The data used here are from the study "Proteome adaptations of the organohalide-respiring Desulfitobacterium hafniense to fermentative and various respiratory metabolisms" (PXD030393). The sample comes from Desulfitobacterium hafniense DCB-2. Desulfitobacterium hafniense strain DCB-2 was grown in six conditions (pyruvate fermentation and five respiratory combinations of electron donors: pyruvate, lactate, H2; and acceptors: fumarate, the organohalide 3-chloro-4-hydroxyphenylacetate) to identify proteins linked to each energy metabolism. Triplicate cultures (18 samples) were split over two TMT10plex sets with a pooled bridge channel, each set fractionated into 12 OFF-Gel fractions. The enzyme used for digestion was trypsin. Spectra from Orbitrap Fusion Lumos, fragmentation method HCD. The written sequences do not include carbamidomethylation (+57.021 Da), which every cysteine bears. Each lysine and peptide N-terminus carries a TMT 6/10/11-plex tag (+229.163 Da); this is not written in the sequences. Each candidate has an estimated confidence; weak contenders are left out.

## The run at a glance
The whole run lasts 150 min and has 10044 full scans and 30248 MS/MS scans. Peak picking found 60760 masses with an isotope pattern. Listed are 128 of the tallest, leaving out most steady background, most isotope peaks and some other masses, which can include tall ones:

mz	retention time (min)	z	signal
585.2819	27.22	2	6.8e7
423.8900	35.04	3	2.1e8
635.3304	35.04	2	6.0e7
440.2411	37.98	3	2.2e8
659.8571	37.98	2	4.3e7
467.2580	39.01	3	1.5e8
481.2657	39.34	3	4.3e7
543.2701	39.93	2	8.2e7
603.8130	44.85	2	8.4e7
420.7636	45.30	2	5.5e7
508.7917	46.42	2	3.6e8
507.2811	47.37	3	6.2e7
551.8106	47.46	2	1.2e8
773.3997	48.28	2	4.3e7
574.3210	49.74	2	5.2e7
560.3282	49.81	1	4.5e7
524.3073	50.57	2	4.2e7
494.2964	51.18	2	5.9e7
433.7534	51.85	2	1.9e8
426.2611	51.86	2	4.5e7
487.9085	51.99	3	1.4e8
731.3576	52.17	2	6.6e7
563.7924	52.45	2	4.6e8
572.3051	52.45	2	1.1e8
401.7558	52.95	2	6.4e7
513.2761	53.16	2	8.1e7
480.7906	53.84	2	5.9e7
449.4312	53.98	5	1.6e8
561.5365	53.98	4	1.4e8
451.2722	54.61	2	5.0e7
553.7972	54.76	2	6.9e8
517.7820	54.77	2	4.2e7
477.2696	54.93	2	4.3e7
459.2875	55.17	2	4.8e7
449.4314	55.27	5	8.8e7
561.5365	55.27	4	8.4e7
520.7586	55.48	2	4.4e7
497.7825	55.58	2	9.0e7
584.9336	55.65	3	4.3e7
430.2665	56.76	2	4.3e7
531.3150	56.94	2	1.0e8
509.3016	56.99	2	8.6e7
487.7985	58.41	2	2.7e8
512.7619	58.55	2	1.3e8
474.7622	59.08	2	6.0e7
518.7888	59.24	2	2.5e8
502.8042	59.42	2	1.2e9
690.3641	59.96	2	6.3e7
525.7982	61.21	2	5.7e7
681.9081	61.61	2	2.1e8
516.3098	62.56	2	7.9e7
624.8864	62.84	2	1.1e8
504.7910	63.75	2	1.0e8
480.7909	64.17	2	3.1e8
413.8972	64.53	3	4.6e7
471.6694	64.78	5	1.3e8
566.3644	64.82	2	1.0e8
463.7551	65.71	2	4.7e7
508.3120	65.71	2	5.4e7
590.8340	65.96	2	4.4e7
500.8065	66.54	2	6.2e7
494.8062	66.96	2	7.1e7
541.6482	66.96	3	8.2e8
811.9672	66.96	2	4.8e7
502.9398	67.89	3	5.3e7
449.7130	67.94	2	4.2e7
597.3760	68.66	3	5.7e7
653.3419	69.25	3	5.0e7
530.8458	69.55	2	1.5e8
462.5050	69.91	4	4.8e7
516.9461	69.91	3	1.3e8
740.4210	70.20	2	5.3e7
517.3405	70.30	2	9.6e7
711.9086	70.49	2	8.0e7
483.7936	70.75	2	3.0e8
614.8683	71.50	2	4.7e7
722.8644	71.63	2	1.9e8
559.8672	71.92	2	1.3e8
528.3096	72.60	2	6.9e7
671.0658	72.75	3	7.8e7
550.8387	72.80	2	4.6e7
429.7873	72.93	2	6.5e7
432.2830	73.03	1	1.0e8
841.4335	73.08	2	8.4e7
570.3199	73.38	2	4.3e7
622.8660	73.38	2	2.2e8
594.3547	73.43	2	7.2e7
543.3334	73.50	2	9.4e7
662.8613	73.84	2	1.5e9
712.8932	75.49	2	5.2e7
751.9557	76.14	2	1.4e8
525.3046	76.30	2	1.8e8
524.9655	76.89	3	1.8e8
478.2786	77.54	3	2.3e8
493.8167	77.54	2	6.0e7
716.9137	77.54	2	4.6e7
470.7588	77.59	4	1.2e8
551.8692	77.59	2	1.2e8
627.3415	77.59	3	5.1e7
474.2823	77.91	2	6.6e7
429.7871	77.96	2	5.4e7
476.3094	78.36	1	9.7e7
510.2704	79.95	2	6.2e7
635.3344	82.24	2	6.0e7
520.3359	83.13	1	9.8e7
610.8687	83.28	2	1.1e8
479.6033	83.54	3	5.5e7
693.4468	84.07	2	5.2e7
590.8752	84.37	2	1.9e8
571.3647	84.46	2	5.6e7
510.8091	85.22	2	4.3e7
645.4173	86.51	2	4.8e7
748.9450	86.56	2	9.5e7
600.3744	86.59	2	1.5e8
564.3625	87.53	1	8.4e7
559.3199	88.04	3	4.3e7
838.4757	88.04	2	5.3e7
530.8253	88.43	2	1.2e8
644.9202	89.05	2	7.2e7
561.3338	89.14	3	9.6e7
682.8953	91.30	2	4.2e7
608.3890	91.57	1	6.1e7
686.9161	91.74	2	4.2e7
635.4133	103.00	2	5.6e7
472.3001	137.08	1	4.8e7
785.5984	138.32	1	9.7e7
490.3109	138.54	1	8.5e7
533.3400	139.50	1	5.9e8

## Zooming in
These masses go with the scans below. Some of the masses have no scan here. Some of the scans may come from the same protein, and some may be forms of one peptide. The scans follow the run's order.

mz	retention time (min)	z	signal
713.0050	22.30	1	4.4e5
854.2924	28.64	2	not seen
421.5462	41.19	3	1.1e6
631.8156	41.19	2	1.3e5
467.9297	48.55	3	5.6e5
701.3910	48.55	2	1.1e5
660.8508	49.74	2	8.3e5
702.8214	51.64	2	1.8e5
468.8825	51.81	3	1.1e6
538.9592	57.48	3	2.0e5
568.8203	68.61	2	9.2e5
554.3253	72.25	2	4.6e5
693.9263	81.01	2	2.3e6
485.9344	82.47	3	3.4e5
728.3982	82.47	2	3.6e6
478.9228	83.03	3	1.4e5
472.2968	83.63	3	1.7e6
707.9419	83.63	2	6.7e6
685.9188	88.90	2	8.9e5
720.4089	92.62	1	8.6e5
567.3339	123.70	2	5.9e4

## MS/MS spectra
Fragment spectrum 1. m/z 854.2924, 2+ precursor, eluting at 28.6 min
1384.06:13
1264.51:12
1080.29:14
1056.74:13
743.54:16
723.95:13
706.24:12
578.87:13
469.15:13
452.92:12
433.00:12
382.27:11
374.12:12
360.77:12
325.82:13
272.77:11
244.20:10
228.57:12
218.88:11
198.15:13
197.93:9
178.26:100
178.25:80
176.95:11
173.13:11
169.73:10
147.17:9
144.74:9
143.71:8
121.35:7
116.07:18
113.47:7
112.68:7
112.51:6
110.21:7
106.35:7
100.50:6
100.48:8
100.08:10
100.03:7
Proposed sequence: none found

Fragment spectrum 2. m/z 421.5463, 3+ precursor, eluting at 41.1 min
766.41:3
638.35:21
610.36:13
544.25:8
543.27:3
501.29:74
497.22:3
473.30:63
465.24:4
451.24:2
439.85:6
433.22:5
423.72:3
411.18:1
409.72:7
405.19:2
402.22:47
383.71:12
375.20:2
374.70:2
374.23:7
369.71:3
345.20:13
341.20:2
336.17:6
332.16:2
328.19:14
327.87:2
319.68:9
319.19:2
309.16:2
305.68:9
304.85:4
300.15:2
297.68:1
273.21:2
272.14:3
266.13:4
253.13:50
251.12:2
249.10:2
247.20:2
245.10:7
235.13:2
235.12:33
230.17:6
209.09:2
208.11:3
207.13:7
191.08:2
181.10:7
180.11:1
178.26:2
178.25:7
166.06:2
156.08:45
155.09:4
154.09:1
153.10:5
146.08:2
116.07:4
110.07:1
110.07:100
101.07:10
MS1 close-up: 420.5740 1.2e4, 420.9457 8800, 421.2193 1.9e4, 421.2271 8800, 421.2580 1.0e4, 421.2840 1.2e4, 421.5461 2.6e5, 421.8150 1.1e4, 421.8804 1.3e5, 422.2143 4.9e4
Proposed sequence: DGVHQPM(ox)PH (prob. 90%); alternatively DGVHQP(ox)MPH (prob. 5%)
The doubt is over which residue is modified.
From: Prokaryotic membrane lipoprotein lipid attachment site profile (Dhaf_3190, B8G1F8)
Fragment annotation for the leading candidate:
101.07	imm Q
110.07	imm H
156.08	y1
230.17	tag ion
235.12	y2-H2O
245.10	internal PM(ox)
253.13	y2
266.13	internal HQ
319.68	b4²⁺
336.17	y3-CH4SO
345.20	b1
374.23	a2
374.70	b5-H2O²⁺
375.20	b5-NH3²⁺
383.71	b5²⁺
402.22	b2
423.72	b6-NH3²⁺
433.22	y4-CH4SO
473.30	a3
497.22	y4
501.29	b3
610.36	a4
638.35	b4
766.41	b5

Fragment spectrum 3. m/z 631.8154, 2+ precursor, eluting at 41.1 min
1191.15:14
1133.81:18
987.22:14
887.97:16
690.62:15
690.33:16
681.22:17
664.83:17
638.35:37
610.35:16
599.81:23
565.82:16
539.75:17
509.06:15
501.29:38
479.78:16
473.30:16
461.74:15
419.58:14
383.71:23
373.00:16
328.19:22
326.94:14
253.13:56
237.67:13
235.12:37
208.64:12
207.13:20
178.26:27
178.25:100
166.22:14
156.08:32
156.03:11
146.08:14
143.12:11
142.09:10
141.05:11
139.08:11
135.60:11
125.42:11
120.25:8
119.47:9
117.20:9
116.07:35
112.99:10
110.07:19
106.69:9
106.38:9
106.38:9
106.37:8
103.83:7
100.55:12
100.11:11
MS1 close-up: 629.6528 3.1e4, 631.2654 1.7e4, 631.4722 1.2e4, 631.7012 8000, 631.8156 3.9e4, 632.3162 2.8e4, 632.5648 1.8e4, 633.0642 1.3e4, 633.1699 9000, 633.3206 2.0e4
The same neutral mass as scan 2, at another charge and at about the same time. Recurring here: scan 2's b3, b4, b5²⁺, y1 and y2.
Proposed sequence: DGVHQPM(ox)PH (prob. 90%); alternatively DGVHQP(ox)MPH (prob. 5%)
The doubt is over which residue is modified.
From: Prokaryotic membrane lipoprotein lipid attachment site profile (Dhaf_3190, B8G1F8)
Fragment annotation for the leading candidate:
110.07	imm H
156.08	y1
235.12	y2-H2O
253.13	y2
383.71	b5²⁺
473.30	a3
501.29	b3
599.81	p-CH4SO²⁺
610.35	a4
638.35	b4

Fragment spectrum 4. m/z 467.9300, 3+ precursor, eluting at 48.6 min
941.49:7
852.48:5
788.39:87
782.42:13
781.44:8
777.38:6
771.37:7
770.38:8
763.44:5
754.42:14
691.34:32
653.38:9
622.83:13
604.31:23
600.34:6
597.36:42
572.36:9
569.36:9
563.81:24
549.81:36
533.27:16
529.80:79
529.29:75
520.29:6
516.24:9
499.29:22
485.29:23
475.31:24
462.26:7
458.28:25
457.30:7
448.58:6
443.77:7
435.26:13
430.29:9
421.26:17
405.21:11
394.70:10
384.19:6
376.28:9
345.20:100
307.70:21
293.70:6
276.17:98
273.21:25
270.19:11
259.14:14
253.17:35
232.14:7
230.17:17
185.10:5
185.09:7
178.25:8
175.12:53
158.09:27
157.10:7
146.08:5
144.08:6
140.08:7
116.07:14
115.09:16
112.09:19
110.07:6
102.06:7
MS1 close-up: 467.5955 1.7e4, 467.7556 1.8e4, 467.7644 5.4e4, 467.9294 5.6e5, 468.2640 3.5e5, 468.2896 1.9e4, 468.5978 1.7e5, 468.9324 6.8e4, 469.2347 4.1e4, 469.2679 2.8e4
Proposed sequence: DLRPSAQETR (prob. 99%)
From: Addiction module antitoxin, RelB/DinJ family (Dhaf_0577, B8FUZ7)
Fragment annotation:
102.06	imm E
112.09	imm R-NH3
157.10	internal PS-CO
158.09	y1-NH3
175.12	y1
185.09	internal PS
230.17	tag ion
259.14	y2-NH3
270.19	internal LR
276.17	y2
307.70	b3²⁺
345.20	b1
384.19	internal PSAQ
394.70	y7²⁺
405.21	y3
430.29	a2
435.26	b6²⁺
458.28	b2
499.29	b7²⁺
516.24	y4-NH3
520.29	y9-H2O²⁺
529.29	y9²⁺
529.80	y9²⁺ M+1
533.27	y4
563.81	b8²⁺
597.36	b3-NH3
604.31	y5
691.34	y6
770.38	y7-H2O
771.37	y7-NH3
781.44	b5-NH3
788.39	y7
852.48	b6-NH3

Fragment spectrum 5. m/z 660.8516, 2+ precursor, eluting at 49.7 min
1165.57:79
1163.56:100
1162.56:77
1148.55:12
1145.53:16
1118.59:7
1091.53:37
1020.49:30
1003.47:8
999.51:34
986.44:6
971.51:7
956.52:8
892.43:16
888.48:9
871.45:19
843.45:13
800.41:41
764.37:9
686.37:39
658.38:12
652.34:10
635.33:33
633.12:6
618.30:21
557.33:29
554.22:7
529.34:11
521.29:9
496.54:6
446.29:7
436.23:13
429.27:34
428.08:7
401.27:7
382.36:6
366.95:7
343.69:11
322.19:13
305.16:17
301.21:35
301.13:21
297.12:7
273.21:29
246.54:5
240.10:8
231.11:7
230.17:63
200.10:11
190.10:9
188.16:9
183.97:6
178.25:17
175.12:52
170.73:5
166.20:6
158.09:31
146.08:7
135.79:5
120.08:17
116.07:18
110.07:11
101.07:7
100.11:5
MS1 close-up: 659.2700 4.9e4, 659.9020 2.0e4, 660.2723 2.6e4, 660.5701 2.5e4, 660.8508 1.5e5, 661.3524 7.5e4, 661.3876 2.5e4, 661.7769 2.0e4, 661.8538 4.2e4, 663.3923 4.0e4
Proposed sequence: AQQENAQFR (prob. 99%)
From: Chromosome partition protein Smc (smc, B8FRR8)
Fragment annotation:
101.07	imm Q
120.08	imm F
158.09	y1-NH3
175.12	y1
200.10	internal AQ
230.17	tag ion
273.21	a1
301.21	b1
305.16	y2-NH3
322.19	y2
401.27	a2
429.27	b2
521.29	y4
529.34	a3
557.33	b3
618.30	y5-NH3
635.33	y5
652.34	p-NH3²⁺
658.38	a4
686.37	b4
764.37	y6
800.41	b5
843.45	a6
871.45	b6
892.43	y7
971.51	a7
999.51	b7
1003.47	y8-NH3
1020.49	y8

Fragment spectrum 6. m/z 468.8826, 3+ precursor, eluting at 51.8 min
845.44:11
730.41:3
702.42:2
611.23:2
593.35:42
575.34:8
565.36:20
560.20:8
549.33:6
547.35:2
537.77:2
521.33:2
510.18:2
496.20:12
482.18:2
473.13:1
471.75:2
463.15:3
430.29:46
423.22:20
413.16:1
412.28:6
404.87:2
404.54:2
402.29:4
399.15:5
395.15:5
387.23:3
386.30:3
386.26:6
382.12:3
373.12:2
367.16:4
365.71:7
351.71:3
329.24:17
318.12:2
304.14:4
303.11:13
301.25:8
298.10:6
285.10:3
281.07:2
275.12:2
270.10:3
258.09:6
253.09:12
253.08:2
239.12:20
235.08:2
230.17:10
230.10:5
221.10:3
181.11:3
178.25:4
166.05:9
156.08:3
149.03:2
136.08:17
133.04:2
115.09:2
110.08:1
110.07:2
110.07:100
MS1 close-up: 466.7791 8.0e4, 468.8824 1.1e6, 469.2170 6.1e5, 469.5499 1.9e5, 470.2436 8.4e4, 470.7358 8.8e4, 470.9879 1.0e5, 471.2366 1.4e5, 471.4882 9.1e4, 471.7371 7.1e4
Proposed sequence: VTYHDPCHM(ox) (prob. 99%)
From: Glycolate oxidase iron-sulfur subunit (Dhaf_4384, B8FVI7)
Fragment annotation:
110.07	imm H
133.04	imm C(cam)
136.08	imm Y
166.05	y1
230.10	internal PC-CO
230.17	tag ion
239.12	y2-CH4SO
253.09	internal HD
258.09	internal PC
270.10	internal CH-CO
285.10	y2-H2O
298.10	internal CH
301.25	a1
303.11	y2
329.24	b1
365.71	b4²⁺
373.12	internal DPC
395.15	internal PCH
399.15	y3-CH4SO
402.29	a2
412.28	b2-H2O
423.22	b5²⁺
430.29	b2
463.15	y3
471.75	b6²⁺
496.20	y4-CH4SO
510.18	internal HDPC
560.20	y4
565.36	a3
575.34	b3-H2O
593.35	b3
611.23	y5-CH4SO
702.42	a4
730.41	b4
845.44	b5

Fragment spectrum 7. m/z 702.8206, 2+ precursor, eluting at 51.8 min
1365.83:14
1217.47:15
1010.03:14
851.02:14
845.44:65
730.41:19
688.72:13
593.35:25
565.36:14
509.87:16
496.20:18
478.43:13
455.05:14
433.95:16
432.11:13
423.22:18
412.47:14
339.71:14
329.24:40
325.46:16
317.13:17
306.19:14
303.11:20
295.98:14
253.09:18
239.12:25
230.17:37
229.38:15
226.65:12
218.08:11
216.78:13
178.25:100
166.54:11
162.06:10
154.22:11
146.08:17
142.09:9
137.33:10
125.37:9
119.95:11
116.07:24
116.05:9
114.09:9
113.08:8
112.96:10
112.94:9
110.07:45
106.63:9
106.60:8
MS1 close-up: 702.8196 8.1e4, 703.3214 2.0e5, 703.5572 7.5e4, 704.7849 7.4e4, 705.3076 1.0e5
Same neutral mass as scan 6, at another charge and at about the same time. A modification may sit on another residue here, which would move the fragments between the two sites. Recurring here: that scan's b1, b3, b4, b5, b5²⁺ and y2.
Proposed sequence: VTYHDPCH(ox)M (prob. 70%); alternatively VTYHDPCHM(ox) (prob. 25%)
The doubt is over which residue is modified.
From: Glycolate oxidase iron-sulfur subunit (Dhaf_4384, B8FVI7)
Fragment annotation for the leading candidate:
110.07	imm H
230.17	tag ion
303.11	y2
329.24	b1
423.22	b5²⁺
565.36	a3
593.35	b3
730.41	b4
845.44	b5

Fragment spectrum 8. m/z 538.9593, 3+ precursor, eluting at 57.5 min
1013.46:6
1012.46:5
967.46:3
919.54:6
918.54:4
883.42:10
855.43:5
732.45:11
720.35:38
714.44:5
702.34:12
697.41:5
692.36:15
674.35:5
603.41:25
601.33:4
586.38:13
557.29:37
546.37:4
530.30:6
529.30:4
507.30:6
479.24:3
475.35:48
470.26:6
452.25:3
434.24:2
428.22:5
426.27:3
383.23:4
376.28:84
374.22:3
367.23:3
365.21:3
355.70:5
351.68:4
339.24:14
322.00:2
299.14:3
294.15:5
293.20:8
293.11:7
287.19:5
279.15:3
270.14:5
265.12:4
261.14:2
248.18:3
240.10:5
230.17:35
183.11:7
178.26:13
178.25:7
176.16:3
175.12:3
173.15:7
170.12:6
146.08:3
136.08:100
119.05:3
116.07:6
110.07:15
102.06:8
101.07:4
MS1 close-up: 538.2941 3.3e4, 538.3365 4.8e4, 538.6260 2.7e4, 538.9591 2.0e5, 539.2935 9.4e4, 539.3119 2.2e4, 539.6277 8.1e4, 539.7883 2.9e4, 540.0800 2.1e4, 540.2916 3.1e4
Proposed sequence: H(ox)SSYYEQVK (prob. 75%)
From: Uncharacterized protein (Dhaf_2993, B8FYU3), if the peptide is right
Fragment annotation:
101.07	imm Q
102.06	imm E
110.07	imm H
136.08	imm Y
230.17	tag ion
265.12	internal YE-CO
270.14	b3-H2O²⁺
279.15	b3²⁺
293.11	internal YE
351.68	b4-H2O²⁺
376.28	y1
383.23	b1
452.25	b2-H2O
470.26	b2
475.35	y2
529.30	a3
557.29	b3
586.38	y3-NH3
603.41	y3
692.36	a4
702.34	b4-H2O
714.44	y4-H2O
720.35	b4
732.45	y4
855.43	a5
883.42	b5
1012.46	b6
1013.46	b6 M+1

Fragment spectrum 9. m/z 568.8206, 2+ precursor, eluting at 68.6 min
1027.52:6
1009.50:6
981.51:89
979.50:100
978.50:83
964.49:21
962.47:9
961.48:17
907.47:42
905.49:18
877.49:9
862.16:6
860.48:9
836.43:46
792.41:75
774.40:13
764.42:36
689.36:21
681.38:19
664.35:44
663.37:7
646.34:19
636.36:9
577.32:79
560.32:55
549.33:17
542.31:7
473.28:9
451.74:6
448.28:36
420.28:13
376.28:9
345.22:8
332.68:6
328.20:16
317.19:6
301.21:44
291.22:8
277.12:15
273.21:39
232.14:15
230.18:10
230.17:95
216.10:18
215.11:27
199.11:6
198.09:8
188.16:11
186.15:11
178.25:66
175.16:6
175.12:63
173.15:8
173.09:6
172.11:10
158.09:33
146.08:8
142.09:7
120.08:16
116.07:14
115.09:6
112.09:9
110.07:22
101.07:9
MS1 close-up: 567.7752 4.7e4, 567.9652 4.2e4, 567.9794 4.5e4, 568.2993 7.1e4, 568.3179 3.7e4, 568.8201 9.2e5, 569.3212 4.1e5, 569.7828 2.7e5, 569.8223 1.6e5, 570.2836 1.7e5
Proposed sequence: AFESQLGR (prob. 99%)
From: Chromosome partition protein Smc (smc, B8FRR8)
Fragment annotation:
101.07	imm Q
112.09	imm R-NH3
120.08	imm F
158.09	y1-NH3
175.12	y1
198.09	internal SQ-H2O
215.11	y2-NH3
216.10	internal SQ
230.17	tag ion
232.14	y2
273.21	a1
277.12	internal FE
301.21	b1
328.20	y3-NH3
345.22	y3
420.28	a2
448.28	b2
473.28	y4
542.31	y5-H2O
549.33	a3
560.32	y5
577.32	b3
636.36	a4
646.34	b4-H2O
664.35	b4
689.36	y6
764.42	a5
774.40	b5-H2O
792.41	b5
836.43	y7
905.49	b6

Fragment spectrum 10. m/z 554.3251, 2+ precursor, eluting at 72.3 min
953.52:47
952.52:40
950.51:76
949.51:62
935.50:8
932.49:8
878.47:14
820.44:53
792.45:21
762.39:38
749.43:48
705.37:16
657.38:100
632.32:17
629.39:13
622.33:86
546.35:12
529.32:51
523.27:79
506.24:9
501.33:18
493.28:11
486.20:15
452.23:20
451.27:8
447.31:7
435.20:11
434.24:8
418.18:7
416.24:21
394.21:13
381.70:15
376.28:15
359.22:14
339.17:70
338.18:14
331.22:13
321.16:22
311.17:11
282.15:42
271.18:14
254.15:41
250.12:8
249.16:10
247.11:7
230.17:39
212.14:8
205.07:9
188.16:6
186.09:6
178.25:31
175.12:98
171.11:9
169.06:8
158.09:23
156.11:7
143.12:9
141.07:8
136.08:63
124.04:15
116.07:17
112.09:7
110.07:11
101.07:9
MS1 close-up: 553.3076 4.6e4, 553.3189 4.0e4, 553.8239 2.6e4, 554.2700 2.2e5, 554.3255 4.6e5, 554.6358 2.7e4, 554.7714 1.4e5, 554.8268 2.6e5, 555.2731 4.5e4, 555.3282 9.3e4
Proposed sequence: EGLQYIR (prob. 98%)
From: Probable D-serine dehydratase (dsdA, Q24WR0)
Fragment annotation:
101.07	imm Q
112.09	imm R-NH3
136.08	imm Y
158.09	y1-NH3
175.12	y1
230.17	tag ion
271.18	y2-NH3
331.22	a1
359.22	b1
416.24	b2
434.24	y3-NH3
451.27	y3
501.33	a3
529.32	b3
629.39	a4
657.38	b4
749.43	y6
792.45	a5
820.44	b5

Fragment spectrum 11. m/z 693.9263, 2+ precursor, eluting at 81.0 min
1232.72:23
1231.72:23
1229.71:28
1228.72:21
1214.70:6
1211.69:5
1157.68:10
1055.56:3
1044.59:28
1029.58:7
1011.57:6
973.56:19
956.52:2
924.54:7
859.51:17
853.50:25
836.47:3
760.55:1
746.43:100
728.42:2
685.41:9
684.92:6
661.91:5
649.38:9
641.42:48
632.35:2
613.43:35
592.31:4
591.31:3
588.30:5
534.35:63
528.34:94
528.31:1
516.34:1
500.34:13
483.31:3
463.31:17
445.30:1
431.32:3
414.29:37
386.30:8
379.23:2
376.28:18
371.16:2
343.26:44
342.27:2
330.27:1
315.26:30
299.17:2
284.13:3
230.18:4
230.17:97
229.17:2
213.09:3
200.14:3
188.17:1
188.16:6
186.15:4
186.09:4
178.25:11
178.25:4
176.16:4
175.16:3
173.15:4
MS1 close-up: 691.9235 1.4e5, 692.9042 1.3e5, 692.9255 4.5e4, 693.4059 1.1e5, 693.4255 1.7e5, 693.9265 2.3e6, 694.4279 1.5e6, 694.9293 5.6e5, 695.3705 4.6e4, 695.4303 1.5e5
Proposed sequence: LANLPDASK (prob. 99%)
From: Uncharacterized protein (Dhaf_2993, B8FYU3)
Fragment annotation:
186.09	internal AN
213.09	internal PD
230.17	tag ion
284.13	internal PDA
299.17	internal ANL
315.26	a1
343.26	b1
371.16	internal PDAS
376.28	y1
386.30	a2
414.29	b2
445.30	y2-H2O
463.31	y2
500.34	a3
516.34	y3-H2O
528.34	b3
534.35	y3
613.43	a4
632.35	y4-NH3
641.42	b4
649.38	y4
684.92	p-H2O²⁺
685.41	p-NH3²⁺
728.42	y5-H2O
746.43	y5
836.47	b6-NH3
853.50	b6
859.51	y6
924.54	b7
956.52	y7-NH3
973.56	y7
1011.57	b8
1044.59	y8

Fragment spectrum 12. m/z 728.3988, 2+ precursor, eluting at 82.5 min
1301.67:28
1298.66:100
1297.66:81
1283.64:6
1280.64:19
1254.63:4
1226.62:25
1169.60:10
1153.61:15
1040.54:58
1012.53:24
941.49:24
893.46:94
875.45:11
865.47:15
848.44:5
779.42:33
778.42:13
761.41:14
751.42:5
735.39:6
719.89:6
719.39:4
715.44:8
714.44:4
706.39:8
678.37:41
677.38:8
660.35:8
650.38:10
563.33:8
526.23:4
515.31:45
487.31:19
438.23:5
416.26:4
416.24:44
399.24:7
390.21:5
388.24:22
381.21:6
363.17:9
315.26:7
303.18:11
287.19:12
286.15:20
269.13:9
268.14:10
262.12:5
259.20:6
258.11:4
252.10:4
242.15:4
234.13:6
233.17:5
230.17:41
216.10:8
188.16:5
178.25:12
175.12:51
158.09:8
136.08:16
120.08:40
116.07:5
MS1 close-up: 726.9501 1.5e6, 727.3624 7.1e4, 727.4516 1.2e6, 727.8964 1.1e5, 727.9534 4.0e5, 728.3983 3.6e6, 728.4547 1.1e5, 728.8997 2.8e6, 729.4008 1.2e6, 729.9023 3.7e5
Proposed sequence: GEVYTNFIQR (prob. 99%)
From: Biotin carboxylase (Dhaf_3507, B8FQ64)
Fragment annotation:
120.08	imm F
136.08	imm Y
158.09	y1-NH3
175.12	y1
216.10	internal TN
230.17	tag ion
234.13	internal NF-CO
242.15	internal IQ
259.20	a1
262.12	internal NF
286.15	y2-NH3
287.19	b1
303.18	y2
363.17	internal TNF
388.24	a2
399.24	y3-NH3
416.24	b2
416.26	y3
487.31	a3
515.31	b3
526.23	internal YTNF
563.33	y4
650.38	a4
677.38	y5
678.37	b4
719.39	p-H2O²⁺
719.89	p-NH3²⁺
751.42	a5
761.41	b5-H2O
778.42	y6
779.42	b5
865.47	a6
875.45	b6-H2O
893.46	b6
941.49	y7
1012.53	a7
1040.54	b7
1153.61	b8
1169.60	y9

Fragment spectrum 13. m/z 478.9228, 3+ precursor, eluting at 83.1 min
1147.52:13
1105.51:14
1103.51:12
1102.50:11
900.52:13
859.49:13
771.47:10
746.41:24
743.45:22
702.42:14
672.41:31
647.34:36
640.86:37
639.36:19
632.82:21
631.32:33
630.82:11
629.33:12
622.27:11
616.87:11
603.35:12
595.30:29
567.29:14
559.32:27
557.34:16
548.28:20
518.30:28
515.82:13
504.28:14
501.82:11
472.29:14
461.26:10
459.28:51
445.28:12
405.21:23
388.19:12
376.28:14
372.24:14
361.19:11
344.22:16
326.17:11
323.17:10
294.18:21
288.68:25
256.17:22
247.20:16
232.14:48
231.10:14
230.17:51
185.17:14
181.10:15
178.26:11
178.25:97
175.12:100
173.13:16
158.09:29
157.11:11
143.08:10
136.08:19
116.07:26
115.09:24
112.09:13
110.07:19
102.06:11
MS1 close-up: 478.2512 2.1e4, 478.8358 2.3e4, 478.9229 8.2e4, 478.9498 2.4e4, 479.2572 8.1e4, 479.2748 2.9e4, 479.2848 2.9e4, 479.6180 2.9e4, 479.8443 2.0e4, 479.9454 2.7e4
Proposed sequence: no reliable match

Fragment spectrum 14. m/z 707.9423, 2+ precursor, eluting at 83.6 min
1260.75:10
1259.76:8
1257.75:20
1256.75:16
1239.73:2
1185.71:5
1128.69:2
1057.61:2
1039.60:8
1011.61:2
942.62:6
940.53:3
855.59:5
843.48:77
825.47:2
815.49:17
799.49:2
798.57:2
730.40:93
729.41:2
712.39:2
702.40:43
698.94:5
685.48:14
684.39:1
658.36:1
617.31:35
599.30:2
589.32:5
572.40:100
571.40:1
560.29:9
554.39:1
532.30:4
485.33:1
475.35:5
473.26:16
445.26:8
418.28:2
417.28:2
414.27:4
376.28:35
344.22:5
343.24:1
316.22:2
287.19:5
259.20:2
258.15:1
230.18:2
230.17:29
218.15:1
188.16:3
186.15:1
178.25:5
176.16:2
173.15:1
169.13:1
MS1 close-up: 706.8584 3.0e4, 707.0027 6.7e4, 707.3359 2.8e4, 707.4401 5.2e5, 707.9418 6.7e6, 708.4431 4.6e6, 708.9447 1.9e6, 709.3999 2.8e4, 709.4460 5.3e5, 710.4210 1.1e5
Proposed sequence: GGESGLIPVK (prob. 99%)
From: Iron-sulfur cluster carrier protein (Dhaf_1985, B8FRB0)
Fragment annotation:
230.17	tag ion
258.15	internal SGL
259.20	a1
287.19	b1
316.22	a2
344.22	b2
376.28	y1
445.26	a3
473.26	b3
475.35	y2
532.30	a4
554.39	y3-H2O
560.29	b4
572.40	y3
589.32	a5
599.30	b5-H2O
617.31	b5
685.48	y4
698.94	p-H2O²⁺
702.40	a6
712.39	b6-H2O
730.40	b6
798.57	y5
815.49	a7
825.47	b7-H2O
843.48	b7
855.59	y6
940.53	b8
942.62	y7
1011.61	a9
1039.60	b9
1128.69	y9

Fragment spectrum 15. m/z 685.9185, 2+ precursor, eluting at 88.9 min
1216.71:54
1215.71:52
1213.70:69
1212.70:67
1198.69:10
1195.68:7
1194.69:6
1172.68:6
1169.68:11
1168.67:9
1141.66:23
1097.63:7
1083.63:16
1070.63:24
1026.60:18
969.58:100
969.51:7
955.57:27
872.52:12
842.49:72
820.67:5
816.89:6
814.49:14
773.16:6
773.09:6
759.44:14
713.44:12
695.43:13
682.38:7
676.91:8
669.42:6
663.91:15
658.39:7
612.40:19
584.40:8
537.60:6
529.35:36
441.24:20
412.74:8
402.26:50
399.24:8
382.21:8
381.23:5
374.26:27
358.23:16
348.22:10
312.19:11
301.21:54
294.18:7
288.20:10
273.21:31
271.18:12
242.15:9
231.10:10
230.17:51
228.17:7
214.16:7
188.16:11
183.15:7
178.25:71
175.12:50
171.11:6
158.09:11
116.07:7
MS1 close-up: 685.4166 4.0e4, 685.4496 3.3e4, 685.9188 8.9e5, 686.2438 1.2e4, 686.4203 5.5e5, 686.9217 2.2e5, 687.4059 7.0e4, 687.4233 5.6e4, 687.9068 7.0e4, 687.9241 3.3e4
Proposed sequence: ATPLTEIQIR (prob. 99%)
From: DNA repair protein RadA (radA, B8G1T4)
Fragment annotation:
158.09	y1-NH3
175.12	y1
214.16	internal IQ-CO
230.17	tag ion
231.10	internal TE
242.15	internal IQ
271.18	y2-NH3
273.21	a1
288.20	y2
294.18	internal TPL-H2O
301.21	b1
312.19	internal TPL
374.26	a2
399.24	y3-NH3
402.26	b2
441.24	internal PLTE
529.35	y4
584.40	a4
612.40	b4
658.39	y5
676.91	p-H2O²⁺
682.38	internal PLTEIQ
695.43	b5-H2O
713.44	b5
759.44	y6
814.49	a6
842.49	b6
872.52	y7
955.57	b7
969.58	y8
1070.63	y9
1083.63	b8

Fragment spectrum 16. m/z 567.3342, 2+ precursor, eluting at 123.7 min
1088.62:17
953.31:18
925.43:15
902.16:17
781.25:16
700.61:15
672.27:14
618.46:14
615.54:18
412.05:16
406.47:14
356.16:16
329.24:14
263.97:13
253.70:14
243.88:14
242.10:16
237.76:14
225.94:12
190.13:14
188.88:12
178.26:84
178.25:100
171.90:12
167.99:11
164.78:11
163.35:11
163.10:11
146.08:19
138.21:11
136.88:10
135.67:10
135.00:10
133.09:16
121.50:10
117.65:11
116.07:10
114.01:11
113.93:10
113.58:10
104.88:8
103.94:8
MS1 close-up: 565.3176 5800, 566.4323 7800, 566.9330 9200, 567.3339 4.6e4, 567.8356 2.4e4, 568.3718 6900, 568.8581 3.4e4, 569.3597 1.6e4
Proposed sequence: unassigned

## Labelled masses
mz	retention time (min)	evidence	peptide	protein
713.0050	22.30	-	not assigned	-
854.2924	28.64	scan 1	not assigned	-
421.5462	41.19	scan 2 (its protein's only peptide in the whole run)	DGVHQPM(ox)PH (site uncertain)	Prokaryotic membrane lipoprotein lipid attachment site profile (B8G1F8) (rests on one peptide)
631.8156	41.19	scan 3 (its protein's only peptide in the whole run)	DGVHQPM(ox)PH (site uncertain)	Prokaryotic membrane lipoprotein lipid attachment site profile (B8G1F8) (rests on one peptide)
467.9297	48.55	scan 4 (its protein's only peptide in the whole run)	DLRPSAQETR	Addiction module antitoxin, RelB/DinJ family (B8FUZ7) (rests on one peptide)
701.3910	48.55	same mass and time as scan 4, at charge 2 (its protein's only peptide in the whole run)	DLRPSAQETR	Addiction module antitoxin, RelB/DinJ family (B8FUZ7) (rests on one peptide)
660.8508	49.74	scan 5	AQQENAQFR	smc
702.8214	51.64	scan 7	VTYHDPCH(ox)M (site uncertain)	Glycolate oxidase iron-sulfur subunit (B8FVI7)
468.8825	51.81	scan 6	VTYHDPCHM(ox)	Glycolate oxidase iron-sulfur subunit (B8FVI7)
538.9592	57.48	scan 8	H(ox)SSYYEQVK (uncertain)	Uncharacterized protein (B8FYU3), if the peptide is right
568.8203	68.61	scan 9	AFESQLGR	smc
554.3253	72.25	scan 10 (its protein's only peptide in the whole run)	EGLQYIR	dsdA (rests on one peptide)
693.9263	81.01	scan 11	LANLPDASK	Uncharacterized protein (B8FYU3)
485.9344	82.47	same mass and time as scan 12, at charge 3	GEVYTNFIQR	Biotin carboxylase (B8FQ64)
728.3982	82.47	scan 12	GEVYTNFIQR	Biotin carboxylase (B8FQ64)
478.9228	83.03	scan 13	not assigned	-
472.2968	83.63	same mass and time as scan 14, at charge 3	GGESGLIPVK	Iron-sulfur cluster carrier protein (B8FRB0)
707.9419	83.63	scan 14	GGESGLIPVK	Iron-sulfur cluster carrier protein (B8FRB0)
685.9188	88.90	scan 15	ATPLTEIQIR	radA
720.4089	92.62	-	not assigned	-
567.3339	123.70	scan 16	not assigned	-

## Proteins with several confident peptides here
- Scans 5 and 9: 2 peptides of Chromosome partition protein Smc (smc, B8FRR8). These scans cover residues 467-475 and 627-634 of its 1198 residues.